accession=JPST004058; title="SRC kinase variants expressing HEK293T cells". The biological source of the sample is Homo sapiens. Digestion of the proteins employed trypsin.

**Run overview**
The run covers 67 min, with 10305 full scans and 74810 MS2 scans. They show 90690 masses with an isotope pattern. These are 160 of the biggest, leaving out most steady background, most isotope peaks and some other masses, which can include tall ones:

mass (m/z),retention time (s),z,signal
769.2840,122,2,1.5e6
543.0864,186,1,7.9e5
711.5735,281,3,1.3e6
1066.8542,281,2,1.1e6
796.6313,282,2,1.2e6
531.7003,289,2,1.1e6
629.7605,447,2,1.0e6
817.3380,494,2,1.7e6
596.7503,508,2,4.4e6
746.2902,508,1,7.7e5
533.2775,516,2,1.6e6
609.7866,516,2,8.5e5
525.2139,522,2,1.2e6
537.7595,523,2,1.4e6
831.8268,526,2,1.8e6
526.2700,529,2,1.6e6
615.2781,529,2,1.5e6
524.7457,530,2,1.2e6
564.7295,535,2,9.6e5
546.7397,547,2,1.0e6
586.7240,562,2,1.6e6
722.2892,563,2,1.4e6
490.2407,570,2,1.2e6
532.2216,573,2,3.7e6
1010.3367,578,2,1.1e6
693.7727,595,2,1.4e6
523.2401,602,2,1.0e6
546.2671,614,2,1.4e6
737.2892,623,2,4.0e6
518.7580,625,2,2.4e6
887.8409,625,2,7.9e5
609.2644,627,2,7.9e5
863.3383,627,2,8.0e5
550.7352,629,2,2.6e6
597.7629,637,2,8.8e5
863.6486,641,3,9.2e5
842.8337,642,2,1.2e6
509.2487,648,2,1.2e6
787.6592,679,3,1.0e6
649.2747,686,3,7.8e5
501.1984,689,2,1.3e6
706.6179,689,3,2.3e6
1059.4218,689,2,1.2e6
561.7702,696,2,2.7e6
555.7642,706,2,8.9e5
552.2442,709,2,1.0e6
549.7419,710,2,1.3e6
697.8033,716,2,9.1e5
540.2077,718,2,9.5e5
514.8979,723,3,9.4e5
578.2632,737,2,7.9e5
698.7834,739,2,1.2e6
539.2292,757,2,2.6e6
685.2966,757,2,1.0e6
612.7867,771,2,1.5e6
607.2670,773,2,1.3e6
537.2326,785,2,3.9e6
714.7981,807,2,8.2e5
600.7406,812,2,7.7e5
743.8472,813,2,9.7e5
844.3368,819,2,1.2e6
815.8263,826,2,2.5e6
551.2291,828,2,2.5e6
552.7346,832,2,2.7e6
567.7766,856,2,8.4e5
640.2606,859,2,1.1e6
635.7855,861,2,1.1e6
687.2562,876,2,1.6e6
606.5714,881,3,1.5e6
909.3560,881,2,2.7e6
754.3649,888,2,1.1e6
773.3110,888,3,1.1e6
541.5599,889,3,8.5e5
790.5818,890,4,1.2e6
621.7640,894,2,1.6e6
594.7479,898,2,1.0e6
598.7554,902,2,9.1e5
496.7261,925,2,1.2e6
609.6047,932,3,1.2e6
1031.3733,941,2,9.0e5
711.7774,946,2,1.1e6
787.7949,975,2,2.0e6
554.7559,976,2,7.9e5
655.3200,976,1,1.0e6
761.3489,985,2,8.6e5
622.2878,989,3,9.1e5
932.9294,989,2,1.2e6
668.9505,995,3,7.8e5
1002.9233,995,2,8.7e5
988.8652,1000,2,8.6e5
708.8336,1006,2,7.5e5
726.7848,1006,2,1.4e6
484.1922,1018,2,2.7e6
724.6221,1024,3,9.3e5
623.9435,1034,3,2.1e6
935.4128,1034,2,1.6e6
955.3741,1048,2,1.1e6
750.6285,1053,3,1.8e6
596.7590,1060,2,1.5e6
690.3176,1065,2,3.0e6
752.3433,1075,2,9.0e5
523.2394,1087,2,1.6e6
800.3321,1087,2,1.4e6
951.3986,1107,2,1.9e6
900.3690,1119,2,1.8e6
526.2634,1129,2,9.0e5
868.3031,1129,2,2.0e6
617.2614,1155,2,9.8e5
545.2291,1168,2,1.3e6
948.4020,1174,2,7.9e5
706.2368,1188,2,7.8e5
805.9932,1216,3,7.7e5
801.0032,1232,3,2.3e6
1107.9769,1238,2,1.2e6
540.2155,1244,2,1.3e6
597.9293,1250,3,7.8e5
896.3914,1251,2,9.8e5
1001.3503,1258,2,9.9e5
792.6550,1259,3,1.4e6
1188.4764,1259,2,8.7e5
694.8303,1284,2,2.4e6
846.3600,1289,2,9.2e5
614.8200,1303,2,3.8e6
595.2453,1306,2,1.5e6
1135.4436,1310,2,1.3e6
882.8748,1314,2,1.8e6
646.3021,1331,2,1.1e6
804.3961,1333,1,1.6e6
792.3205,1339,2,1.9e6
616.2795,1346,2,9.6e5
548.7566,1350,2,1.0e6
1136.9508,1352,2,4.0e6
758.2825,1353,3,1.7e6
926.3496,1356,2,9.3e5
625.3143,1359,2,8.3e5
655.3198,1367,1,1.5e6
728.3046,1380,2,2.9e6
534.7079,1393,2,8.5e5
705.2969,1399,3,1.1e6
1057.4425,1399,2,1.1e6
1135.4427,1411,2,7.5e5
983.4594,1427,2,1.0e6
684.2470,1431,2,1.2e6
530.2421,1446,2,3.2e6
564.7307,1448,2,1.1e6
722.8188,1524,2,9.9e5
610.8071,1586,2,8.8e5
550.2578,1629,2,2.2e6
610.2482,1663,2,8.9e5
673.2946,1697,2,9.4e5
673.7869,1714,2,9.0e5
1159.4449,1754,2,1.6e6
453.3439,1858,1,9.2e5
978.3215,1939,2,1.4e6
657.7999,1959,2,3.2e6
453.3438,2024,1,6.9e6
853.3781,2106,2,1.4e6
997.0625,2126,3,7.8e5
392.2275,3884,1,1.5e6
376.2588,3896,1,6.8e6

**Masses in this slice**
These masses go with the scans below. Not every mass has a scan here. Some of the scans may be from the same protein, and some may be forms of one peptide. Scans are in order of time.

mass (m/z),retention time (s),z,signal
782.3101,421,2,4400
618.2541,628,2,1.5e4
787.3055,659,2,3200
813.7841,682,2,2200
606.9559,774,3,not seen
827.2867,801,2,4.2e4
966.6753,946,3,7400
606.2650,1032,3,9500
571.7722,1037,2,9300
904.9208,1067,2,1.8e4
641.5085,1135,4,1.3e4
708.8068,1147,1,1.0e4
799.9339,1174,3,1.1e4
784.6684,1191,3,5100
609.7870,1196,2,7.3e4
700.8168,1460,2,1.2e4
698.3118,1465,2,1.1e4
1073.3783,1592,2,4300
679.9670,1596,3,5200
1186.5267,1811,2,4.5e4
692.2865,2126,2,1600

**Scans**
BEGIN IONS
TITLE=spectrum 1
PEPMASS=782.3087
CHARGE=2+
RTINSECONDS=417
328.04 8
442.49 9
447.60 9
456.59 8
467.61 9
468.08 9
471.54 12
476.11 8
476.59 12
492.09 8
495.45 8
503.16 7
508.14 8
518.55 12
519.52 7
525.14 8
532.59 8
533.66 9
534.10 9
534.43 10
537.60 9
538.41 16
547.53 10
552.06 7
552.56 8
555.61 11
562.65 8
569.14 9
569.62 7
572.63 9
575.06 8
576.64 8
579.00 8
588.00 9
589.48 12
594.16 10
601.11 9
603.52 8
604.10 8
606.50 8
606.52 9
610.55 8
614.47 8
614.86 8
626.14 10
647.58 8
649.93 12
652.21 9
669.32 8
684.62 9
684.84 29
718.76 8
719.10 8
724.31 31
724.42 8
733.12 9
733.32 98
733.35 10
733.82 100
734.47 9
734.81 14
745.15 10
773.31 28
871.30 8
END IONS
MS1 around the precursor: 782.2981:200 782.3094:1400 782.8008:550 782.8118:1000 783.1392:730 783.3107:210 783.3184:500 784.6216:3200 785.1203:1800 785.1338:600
Best match: DTSRS[Phospho]DES[Phospho]PKPGK (25%) or DTS[Phospho]RSDES[Phospho]PKPGK (25%) or DT[Phospho]SRSDES[Phospho]PKPGK (10%) or something else (40%)
The site of the modification is ambiguous.
Labelled peaks (best match): parent-H3PO4++ (733.32); parent-H3PO4++ M+1 (733.82); parent-H2O++ (773.31); b7 (871.30)

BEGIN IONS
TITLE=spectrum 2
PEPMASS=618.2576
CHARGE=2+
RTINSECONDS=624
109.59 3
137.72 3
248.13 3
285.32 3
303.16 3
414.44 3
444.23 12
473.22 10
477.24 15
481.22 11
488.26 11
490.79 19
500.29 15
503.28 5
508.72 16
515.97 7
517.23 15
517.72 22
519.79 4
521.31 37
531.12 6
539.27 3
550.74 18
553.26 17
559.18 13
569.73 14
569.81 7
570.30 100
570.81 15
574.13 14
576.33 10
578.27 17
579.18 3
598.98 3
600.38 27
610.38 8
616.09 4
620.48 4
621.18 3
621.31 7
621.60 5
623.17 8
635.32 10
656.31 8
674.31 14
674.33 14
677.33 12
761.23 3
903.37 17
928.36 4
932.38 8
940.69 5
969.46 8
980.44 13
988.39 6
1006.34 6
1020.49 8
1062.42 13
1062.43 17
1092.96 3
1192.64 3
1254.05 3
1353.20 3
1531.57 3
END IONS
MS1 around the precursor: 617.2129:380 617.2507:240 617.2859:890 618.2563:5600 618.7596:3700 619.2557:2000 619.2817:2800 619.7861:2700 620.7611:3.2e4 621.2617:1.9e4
Best match: SDLY[Phospho]SSGRDR (70%) or S[Phospho]DLYSSGRDR (15%)
The site of the modification is ambiguous.
Labelled peaks (best match): y4 (503.28); y8-NH3++ (508.72); y8++ (517.23); b4 (559.18); y6 (677.33); b8-H2O (928.36)

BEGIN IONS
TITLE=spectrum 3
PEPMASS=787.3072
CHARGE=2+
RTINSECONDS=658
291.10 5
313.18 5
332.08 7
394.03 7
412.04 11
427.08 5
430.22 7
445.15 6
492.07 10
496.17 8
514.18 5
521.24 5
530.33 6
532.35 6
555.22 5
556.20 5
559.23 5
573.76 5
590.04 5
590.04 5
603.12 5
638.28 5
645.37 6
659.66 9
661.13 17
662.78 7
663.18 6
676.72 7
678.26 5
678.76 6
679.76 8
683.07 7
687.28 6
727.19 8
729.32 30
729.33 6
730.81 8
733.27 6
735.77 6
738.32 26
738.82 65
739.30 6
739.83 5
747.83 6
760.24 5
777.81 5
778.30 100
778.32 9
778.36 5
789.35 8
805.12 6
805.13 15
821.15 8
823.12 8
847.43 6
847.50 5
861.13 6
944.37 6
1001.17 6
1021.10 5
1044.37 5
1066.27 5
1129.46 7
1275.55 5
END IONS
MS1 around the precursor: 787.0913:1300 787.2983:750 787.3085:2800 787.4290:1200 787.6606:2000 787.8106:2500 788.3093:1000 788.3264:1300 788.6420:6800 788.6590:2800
Best match: EAEDS[Phospho]DSDDNIKR (98%)
Labelled peaks: b4 (445.15); b5-H3PO4 (514.18); y10-H3PO4++ (573.76); y11-H3PO4++ (638.28); y5 (645.37); y11-H2O++ (678.26); y11-NH3++ (678.76); y11++ (687.28); b6 (727.19); parent-H3PO4++ (738.32); parent-H2O++ (778.30); y7 (847.43); y9 (1129.46); y11-H3PO4 (1275.55)

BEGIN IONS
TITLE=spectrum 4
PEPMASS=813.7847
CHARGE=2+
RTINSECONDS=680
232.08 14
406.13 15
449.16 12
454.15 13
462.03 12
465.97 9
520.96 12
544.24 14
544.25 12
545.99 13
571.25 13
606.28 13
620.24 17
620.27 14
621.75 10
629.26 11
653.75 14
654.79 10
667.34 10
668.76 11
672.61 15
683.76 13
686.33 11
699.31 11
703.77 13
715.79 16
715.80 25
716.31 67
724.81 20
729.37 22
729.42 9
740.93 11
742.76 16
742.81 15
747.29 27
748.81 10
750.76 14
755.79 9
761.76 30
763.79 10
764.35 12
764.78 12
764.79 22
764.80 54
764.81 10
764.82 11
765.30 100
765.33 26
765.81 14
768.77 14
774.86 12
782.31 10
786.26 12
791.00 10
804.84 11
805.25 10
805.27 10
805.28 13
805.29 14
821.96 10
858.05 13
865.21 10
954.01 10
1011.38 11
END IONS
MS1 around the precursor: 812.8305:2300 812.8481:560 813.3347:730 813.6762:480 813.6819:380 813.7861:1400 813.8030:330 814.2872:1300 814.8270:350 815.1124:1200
Best match: REEEGKS[Phospho]DLDS[Phospho]DS (75%) or REEEGKS[Phospho]DLDSDS[Phospho] (15%)
The site of the modification is ambiguous.
Labelled peaks (best match): b4 (544.24); b10-H3PO4++ (571.25); b10++ (620.24); parent-H3PO4++ (764.80); parent-H3PO4++ M+1 (765.30); parent-NH3++ (805.27); b8 (1011.38)

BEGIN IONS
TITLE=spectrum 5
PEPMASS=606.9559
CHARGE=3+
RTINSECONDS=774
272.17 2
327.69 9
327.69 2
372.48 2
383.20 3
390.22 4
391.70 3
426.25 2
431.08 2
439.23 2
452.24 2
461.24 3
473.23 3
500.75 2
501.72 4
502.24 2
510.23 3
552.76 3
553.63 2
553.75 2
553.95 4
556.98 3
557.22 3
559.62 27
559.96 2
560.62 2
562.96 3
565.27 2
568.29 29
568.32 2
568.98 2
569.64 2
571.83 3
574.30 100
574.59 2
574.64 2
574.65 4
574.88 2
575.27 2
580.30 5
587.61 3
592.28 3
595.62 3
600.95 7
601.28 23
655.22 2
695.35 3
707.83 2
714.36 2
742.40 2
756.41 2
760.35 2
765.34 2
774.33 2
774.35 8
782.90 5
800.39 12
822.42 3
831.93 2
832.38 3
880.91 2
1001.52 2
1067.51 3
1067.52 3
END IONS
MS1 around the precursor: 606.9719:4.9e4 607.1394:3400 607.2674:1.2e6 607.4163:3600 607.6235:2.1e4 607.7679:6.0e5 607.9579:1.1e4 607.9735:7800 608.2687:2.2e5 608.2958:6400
Best match: RPAEATSSPTS[Phospho]PERPR (80%) or RPAEATSSPT[Phospho]SPERPR (10%)
The site of the modification is ambiguous.
Labelled peaks (best match): y2 (272.17); y5++ (327.69); int(PER) (383.20); y8-NH3++ (501.72); y8++ (510.23); y9++ (553.75); parent-H3PO4+++ (574.30); parent-H2O+++ (600.95); parent-NH3+++ (601.28); b7-H2O (695.35); b14-H2O++ (765.34); b14++ (774.35); y15-H3PO4++ (782.90); b8 (800.39); b11-H3PO4 (1067.51)

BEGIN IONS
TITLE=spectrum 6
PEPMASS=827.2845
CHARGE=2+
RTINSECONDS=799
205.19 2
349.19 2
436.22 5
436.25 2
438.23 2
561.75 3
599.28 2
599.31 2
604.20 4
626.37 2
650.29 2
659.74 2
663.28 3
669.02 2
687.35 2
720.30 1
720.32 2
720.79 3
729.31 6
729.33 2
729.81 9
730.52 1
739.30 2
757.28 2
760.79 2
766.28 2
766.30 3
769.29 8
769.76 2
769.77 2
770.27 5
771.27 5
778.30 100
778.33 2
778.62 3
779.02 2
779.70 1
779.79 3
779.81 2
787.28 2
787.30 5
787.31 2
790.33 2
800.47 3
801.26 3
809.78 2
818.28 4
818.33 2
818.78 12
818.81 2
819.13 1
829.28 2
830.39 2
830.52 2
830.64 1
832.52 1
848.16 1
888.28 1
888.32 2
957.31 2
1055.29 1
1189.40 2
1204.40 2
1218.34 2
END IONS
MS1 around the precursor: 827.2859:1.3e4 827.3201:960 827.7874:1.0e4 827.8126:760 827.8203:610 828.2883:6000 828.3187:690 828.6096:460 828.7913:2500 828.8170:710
Best match: DGYGGS[Phospho]RDS[Phospho]YSSSR (55%) or DGY[Phospho]GGSRDS[Phospho]YSSSR (40%)
The site of the modification is ambiguous.
Labelled peaks (best match): y3 (349.19); y4 (436.22); y5 (599.28); b11-H3PO4++ (604.20); y11++ (659.74); y13-H3PO4++ (720.79); y6 (766.28); y13++ (769.77); parent-H3PO4++ (778.30); b8-H3PO4 (790.33); parent-H2O++ (818.28); parent-NH3++ (818.78); b8 (888.28); b9-H3PO4 (957.31); b9 (1055.29); y9 (1204.40); b10 (1218.34)

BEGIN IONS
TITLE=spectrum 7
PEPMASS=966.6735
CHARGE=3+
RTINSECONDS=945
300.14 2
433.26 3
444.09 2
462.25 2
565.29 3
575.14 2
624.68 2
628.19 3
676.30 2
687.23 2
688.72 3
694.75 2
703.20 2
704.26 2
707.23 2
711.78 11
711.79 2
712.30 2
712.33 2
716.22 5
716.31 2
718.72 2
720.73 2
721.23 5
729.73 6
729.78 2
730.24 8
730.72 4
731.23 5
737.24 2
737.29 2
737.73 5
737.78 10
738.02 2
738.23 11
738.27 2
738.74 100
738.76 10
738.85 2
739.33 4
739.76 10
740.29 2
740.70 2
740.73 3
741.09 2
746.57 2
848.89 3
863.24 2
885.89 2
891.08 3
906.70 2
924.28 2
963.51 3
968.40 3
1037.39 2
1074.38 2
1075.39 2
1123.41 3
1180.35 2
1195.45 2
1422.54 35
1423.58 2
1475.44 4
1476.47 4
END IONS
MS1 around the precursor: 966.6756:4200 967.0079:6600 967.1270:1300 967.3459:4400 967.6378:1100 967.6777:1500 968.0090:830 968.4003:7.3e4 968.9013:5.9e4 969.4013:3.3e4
Best match: no confident match

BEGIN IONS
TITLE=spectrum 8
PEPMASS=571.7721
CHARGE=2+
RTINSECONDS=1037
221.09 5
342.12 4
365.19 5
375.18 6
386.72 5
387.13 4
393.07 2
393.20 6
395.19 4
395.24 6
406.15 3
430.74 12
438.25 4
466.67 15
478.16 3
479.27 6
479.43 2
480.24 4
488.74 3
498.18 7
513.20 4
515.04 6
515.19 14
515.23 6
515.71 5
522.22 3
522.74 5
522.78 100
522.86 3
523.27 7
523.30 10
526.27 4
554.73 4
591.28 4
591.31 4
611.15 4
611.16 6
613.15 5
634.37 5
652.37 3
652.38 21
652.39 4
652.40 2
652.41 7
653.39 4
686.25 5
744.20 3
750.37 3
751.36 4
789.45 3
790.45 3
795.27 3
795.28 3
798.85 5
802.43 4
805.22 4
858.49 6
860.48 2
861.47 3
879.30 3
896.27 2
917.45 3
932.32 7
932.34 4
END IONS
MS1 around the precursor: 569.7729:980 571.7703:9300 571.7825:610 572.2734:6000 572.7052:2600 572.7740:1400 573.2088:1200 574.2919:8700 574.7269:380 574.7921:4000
Best match: SPAHPTPLS[Phospho]R (70%) or SPAHPT[Phospho]PLSR (25%)
The site of the modification is ambiguous.
Labelled peaks (best match): y2 (342.12); b4-H2O (375.18); y8-H3PO4++ (430.74); y9-H3PO4++ (479.27); parent-H3PO4++ (522.78); b6 (591.28); y6-H3PO4 (652.38); y6 (750.37); y8-H3PO4 (860.48)

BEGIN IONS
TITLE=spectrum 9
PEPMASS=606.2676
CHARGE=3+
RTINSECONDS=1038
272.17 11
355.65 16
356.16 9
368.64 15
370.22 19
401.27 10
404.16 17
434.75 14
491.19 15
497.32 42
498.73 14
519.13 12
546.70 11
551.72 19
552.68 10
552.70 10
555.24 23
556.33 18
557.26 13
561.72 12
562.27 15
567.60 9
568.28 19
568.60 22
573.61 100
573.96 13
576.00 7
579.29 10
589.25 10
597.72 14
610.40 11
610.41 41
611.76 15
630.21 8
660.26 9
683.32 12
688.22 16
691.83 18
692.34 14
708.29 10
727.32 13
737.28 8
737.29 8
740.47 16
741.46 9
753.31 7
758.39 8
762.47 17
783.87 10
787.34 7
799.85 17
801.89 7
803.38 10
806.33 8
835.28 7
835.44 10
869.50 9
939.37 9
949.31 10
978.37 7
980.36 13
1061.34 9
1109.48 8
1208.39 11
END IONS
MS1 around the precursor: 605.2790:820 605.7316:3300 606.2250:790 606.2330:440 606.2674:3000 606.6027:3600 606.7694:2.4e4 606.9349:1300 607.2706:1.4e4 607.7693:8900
Best match: HQAS[Phospho]DSENEELPKPR (60%) or HQASDS[Phospho]ENEELPKPR (35%)
The site of the modification is ambiguous.
Labelled peaks (best match): y2 (272.17); y6++ (370.22); y7++ (434.75); y4 (497.32); parent-H3PO4+++ (573.61); y5 (610.40); b11-H3PO4++ (611.76); y12-H3PO4++ (691.83); b7-H3PO4 (737.28); b7 (835.28); b8 (949.31); b9-H3PO4 (980.36); b9-NH3 (1061.34)

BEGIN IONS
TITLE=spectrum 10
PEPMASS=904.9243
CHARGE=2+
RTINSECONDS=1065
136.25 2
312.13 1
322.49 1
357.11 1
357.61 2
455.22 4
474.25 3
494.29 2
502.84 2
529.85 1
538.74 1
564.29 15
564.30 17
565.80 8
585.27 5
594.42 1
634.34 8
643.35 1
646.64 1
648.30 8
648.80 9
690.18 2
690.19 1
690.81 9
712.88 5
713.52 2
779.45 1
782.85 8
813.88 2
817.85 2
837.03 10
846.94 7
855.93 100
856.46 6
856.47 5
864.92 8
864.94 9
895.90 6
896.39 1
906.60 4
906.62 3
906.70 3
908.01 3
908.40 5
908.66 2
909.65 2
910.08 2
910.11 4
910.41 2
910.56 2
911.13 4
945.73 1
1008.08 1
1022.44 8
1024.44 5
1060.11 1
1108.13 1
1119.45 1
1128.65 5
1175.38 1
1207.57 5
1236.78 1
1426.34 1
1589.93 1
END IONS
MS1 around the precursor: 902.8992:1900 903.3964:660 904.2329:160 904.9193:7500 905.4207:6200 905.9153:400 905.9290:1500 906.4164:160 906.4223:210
Best match: LNSEAS[Phospho]PSREAINGQR (85%) or something else (15%)
Labelled peaks: y4 (474.25); y10++ (564.30); y12-H3PO4++ (634.34); y14-NH3++ (782.85); b15++ (817.85); parent-H3PO4++ (855.93); parent-H2O++ (895.90); parent-NH3++ (896.39); b9 (1022.44)

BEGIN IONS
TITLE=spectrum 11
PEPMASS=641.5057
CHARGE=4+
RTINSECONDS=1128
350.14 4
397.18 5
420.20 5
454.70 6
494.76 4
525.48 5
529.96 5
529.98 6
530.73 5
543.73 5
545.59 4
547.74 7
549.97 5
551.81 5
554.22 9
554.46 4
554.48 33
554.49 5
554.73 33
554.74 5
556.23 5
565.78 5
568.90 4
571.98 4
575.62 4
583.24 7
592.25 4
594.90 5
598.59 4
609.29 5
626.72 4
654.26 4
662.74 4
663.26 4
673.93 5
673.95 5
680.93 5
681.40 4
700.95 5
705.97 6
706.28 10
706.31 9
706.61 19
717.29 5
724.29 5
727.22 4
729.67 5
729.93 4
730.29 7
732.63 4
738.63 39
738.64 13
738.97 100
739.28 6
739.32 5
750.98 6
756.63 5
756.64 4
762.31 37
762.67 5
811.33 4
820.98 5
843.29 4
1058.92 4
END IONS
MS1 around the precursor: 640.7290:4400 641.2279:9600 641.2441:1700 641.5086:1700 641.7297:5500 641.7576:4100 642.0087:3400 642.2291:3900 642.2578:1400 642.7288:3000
Best match: DYAPPPRDY[Phospho]TYRDY[Phospho]GHSSSR (35%) or DYAPPPRDY[Phospho]TY[Phospho]RDYGHSSSR (20%) or DYAPPPRDYTY[Phospho]RDY[Phospho]GHSSSR (10%) or something else (35%)
The site of the modification is ambiguous.
Labelled peaks (best match): b3 (350.14); y17++++ (554.22); y10++ (654.26); y15+++ (673.93); y16+++ (706.28); y16+++ M+1 (706.61); y17+++ (738.63); y17+++ M+1 (738.97); y18+++ (762.31); y16++ (1058.92)

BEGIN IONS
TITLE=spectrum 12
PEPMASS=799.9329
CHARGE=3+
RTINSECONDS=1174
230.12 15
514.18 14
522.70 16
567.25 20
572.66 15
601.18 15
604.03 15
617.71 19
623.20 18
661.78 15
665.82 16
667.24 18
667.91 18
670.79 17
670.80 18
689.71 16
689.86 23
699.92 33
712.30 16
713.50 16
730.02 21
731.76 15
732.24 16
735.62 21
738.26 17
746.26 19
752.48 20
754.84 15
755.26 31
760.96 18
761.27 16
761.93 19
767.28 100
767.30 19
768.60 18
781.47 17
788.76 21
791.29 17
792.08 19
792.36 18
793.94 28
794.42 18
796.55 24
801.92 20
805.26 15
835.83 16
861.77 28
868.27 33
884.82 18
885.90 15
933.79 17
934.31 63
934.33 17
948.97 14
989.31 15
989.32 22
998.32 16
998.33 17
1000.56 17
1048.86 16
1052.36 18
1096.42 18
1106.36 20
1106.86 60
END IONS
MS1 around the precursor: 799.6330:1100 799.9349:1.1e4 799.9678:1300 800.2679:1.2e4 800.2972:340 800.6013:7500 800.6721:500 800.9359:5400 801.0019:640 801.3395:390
Best match: GEDTEMQNDSFHS[Phospho]DS[Phospho]HMDR (85%) or GEDTEMQNDS[Phospho]FHS[Phospho]DSHMDR (10%)
The site of the modification is ambiguous.
Labelled peaks (best match): b5-H2O (514.18); y8++ (572.66); y10++ (689.71); y12-H3PO4++ (755.26); parent-H3PO4+++ (767.28); b7 (791.29); parent-H2O+++ (793.94); y13++ (868.27); y14-H3PO4++ (884.82); y14++ (933.79); b16++ (989.31); y15++ (998.32); y16++ (1048.86); y17++ (1106.36)

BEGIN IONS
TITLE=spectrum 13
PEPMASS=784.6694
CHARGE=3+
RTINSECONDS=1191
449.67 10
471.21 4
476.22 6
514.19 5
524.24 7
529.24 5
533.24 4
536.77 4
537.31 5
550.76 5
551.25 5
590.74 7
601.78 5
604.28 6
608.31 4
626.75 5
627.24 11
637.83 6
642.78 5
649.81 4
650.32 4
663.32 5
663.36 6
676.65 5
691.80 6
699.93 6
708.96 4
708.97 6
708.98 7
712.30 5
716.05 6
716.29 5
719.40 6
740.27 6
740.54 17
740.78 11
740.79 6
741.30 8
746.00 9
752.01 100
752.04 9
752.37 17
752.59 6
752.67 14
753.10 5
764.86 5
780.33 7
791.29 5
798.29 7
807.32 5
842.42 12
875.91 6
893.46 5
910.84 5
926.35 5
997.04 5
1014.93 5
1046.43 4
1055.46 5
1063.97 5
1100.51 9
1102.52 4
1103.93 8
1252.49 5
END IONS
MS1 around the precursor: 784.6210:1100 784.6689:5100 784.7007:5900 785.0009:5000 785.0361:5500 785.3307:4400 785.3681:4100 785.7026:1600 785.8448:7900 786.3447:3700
Best match: ARPMEGSLEEPQETS[Phospho]HSGSDK (30%) or ARPMEGSLEEPQETSHS[Phospho]GSDK (25%) or ARPMEGSLEEPQETSHSGS[Phospho]DK (15%) or ARPMEGSLEEPQET[Phospho]SHSGSDK (15%)
The site of the modification is ambiguous.
Labelled peaks (best match): y8++ (449.67); y9++ (514.19); y10-H3PO4++ (529.24); b10++ (550.76); y11++ (626.75); b12++ (663.32); y19+++ (708.96); parent-H3PO4+++ (752.01); b8 (842.42); b10 (1100.51); y11 (1252.49)

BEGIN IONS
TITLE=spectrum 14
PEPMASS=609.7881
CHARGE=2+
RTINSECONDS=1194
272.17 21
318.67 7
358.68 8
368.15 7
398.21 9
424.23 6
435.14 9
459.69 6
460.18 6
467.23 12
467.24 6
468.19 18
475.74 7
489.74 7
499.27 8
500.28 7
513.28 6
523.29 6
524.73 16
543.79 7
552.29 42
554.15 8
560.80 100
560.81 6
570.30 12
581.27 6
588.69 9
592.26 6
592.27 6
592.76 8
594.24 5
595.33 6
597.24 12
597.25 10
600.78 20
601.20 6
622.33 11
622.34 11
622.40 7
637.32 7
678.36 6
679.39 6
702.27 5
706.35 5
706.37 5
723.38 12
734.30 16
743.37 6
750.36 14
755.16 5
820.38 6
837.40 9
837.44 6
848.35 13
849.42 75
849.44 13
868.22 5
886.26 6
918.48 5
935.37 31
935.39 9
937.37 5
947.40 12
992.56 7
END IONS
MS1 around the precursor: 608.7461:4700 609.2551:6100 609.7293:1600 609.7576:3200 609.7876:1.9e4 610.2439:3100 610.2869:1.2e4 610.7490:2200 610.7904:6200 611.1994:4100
Best match: GLLSNHTGS[Phospho]PR (99%)
Labelled peaks: y2 (272.17); y6-H3PO4++ (318.67); y4-H3PO4 (398.21); y8++ (468.19); y9-H3PO4++ (475.74); y5-H3PO4 (499.27); y9++ (524.73); parent-H3PO4++ (560.80); y10++ (581.27); y5 (597.24); parent-H2O++ (600.78); b6 (622.33); b7-NH3 (706.35); b7 (723.38); y6 (734.30); y7-H3PO4 (750.36); y8-H3PO4 (837.40); y7 (848.35); b9-H3PO4 (849.42); y8 (935.37); b9 (947.40)

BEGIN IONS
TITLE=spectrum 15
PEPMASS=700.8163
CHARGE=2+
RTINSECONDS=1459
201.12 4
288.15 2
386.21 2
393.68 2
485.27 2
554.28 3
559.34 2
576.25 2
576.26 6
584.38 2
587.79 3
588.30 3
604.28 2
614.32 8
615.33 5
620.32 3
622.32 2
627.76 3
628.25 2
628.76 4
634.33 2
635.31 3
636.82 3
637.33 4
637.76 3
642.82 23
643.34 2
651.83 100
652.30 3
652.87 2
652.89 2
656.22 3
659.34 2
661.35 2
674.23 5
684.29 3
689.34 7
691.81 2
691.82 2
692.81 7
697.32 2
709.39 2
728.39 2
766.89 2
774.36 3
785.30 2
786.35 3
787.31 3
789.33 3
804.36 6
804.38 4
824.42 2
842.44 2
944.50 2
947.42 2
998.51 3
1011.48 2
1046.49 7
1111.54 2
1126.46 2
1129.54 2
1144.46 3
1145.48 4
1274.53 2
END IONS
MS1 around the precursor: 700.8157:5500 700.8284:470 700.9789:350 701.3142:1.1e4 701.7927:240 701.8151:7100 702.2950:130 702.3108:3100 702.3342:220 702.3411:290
Best match: KQELDLNSS[Phospho]MR (55%) or KQELDLNS[Phospho]SMR (40%)
The site of the modification is ambiguous.
Labelled peaks (best match): y2-H2O (288.15); b3 (386.21); y5-H3PO4 (576.25); b5 (614.32); y10-H2O++ (627.76); y10-NH3++ (628.25); parent-H3PO4++ (651.83); y5-H2O (656.22); y5 (674.23); y6-H3PO4 (689.34); parent-H2O++ (691.81); b6-H2O (709.39); y6 (787.31); y7-H3PO4 (804.36); b7-NH3 (824.42); y9-H3PO4 (1046.49); y9-H2O (1126.46); y9 (1144.46)

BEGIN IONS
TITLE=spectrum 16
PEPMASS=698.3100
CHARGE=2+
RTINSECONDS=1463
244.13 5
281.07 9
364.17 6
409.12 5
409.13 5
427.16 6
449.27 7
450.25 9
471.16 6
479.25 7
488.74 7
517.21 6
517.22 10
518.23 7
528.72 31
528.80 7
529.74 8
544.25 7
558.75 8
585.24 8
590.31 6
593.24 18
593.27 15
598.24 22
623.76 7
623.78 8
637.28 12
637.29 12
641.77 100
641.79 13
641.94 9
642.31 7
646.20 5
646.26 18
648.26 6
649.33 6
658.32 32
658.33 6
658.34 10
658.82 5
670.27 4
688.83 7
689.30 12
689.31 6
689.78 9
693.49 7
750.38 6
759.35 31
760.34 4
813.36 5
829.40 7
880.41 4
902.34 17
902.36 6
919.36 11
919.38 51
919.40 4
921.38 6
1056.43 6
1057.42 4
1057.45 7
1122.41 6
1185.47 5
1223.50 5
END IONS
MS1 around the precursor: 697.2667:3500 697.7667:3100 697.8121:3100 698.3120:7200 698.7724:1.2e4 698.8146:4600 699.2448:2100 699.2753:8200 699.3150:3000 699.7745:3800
Best match: LPEHC[Carbamidomethyl]IEY[Phospho]VR (99%)
Labelled peaks: y3 (517.22); y7++ (528.72); y8++ (593.24); b5 (637.28); y9++ (641.77); int(C[Carbamidomethyl]IEY[Phospho]) (646.20); y4 (646.26); parent-H3PO4++ (649.33); parent-H2O++ (689.30); y5 (759.35); y6-NH3 (902.34); y6 (919.38); y7 (1056.43); y8 (1185.47)

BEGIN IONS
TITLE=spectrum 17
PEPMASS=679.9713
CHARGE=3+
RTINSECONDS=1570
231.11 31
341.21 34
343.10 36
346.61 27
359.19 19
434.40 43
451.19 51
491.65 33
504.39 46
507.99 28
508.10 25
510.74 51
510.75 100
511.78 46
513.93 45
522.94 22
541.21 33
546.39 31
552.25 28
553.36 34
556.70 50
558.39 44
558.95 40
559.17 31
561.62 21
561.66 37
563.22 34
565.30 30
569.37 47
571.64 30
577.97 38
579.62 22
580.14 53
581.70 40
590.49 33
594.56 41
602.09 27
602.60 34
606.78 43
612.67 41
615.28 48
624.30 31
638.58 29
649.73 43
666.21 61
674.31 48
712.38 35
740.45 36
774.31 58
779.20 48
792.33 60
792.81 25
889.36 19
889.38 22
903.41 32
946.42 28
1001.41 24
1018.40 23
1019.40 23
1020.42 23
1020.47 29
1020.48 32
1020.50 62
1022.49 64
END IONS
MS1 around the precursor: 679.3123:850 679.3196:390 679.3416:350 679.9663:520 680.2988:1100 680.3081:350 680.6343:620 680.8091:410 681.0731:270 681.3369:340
Best match: ESPHEPDPEPY[Phospho]EPIPPK (90%)
Labelled peaks: b4 (451.19); y8++ (510.75); y10-NH3++ (615.28); b7-H2O (774.31); b7 (792.33); b13++ (792.81); b8 (889.38); y16-NH3++ (946.42); b9 (1018.40); b9 M+1 (1019.40); y8 (1020.48)

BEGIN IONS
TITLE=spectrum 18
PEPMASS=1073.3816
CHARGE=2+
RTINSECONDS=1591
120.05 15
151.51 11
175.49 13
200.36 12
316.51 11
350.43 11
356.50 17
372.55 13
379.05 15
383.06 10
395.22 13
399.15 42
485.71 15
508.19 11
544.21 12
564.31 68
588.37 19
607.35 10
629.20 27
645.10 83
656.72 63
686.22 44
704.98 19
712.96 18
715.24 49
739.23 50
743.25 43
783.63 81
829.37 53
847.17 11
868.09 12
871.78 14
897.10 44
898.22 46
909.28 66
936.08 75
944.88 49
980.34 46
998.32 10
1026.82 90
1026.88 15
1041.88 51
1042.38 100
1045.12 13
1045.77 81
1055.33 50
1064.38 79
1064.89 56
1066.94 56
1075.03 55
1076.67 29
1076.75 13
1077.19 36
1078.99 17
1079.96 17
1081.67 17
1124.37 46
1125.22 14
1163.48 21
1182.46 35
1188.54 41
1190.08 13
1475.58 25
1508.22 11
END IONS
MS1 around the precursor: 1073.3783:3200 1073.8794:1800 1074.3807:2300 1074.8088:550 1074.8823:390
Best match: GGHM[Oxidation]DDGGYS[Phospho]MNFNMSSSR (15%) or GGHM[Oxidation]DDGGYSMNFNMSS[Phospho]SR (15%) or GGHM[Oxidation]DDGGYSMNFNMS[Phospho]SSR (10%) or GGHM[Oxidation]DDGGY[Phospho]SMNFNMSSSR (10%) or something else (50%)
The site of the modification is ambiguous.
Labelled peaks (best match): b4 (399.15); b6 (629.20); b7 (686.22); b8 (743.25); parent-H2O++ (1064.38)

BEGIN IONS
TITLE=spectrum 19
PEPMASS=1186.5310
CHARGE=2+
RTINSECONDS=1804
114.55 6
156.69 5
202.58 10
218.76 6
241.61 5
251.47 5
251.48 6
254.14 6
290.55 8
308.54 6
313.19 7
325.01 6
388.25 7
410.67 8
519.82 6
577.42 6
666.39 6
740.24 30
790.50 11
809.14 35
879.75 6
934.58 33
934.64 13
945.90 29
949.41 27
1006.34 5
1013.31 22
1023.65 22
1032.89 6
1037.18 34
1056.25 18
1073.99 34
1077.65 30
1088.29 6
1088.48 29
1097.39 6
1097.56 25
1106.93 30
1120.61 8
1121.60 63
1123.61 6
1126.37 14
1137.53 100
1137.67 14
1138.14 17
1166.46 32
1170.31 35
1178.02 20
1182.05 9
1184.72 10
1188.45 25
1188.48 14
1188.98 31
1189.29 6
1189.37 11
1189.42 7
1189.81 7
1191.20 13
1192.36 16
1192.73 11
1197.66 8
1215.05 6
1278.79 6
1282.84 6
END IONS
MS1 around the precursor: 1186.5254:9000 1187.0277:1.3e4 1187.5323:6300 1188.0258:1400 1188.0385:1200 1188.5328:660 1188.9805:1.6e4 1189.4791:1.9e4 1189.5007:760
Best match: no confident match

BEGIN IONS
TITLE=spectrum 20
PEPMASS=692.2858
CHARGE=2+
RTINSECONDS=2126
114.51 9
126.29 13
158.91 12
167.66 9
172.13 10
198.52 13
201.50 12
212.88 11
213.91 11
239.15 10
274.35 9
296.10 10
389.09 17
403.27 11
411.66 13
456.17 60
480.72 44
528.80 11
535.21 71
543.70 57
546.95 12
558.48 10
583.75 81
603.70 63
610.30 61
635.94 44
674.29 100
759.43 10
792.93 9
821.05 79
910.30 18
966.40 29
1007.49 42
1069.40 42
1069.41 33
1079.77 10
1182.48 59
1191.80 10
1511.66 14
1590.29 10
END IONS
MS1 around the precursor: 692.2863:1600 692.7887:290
Best match: NSLESY[Phospho]AFNMK (65%) or NSLES[Phospho]YAFNMK (20%) or something else (15%)
The site of the modification is ambiguous.
Labelled peaks (best match): y8++ (535.21); y5 (610.30); y8 (1069.41); y9 (1182.48)

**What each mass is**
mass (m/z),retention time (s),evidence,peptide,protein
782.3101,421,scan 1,DTSRS[Phospho]DES[Phospho]PKPGK (only a guess),"ANLN, if the peptide is right"
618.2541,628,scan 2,SDLY[Phospho]SSGRDR (site uncertain),RBMX
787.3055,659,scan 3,EAEDS[Phospho]DSDDNIKR,IWS1
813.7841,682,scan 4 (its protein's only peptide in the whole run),REEEGKS[Phospho]DLDS[Phospho]DS (site uncertain),GSC (rests on one peptide)
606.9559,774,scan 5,RPAEATSSPTS[Phospho]PERPR (site uncertain),MMTAG2
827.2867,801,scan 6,DGYGGS[Phospho]RDS[Phospho]YSSSR (site uncertain),RBMX (or a close relative)
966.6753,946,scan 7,unlabelled,-
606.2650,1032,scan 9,HQAS[Phospho]DSENEELPKPR (site uncertain),IWS1
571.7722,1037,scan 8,SPAHPTPLS[Phospho]R (site uncertain),CNNM4
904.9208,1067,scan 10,LNSEAS[Phospho]PSREAINGQR,CHAF1A
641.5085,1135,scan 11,DYAPPPRDY[Phospho]TYRDY[Phospho]GHSSSR (only a guess),"RBMX (or a close relative), if the peptide is right"
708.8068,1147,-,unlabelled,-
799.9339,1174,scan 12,GEDTEMQNDSFHS[Phospho]DS[Phospho]HMDR (site uncertain),IWS1
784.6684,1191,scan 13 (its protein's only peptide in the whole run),ARPMEGSLEEPQETS[Phospho]HSGSDK (site uncertain),UPF3A (rests on one peptide)
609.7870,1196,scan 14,GLLSNHTGS[Phospho]PR,CHAF1A
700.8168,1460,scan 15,KQELDLNSS[Phospho]MR (site uncertain),PALS1
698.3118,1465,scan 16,LPEHC[Carbamidomethyl]IEY[Phospho]VR,UBA3
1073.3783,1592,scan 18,GGHM[Oxidation]DDGGYS[Phospho]MNFNMSSSR (only a guess),"RBMX (or a close relative), if the peptide is right"
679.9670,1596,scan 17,ESPHEPDPEPY[Phospho]EPIPPK,PPP1R10
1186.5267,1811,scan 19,unlabelled,-
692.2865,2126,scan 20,NSLESY[Phospho]AFNMK (site uncertain),HSPA8

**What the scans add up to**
- Scans 2 and 6: 2 peptides of RNA-binding motif protein, X chromosome (RBMX, P38159). These scans cover residues 318-341 of its 391 residues. 1 of the peptides could also come from a close relative. Scans 11 and 18 may belong here too.
- Scans 3, 9 and 12: 3 peptides of Protein IWS1 homolog (IWS1, Q96ST2). These scans cover residues 232-246, 339-357 and 507-519 of its 819 residues.
- Scans 10 and 14: 2 peptides of Chromatin assembly factor 1 subunit A (CHAF1A, Q13111). These scans cover residues 136-151 and 764-774 of its 956 residues.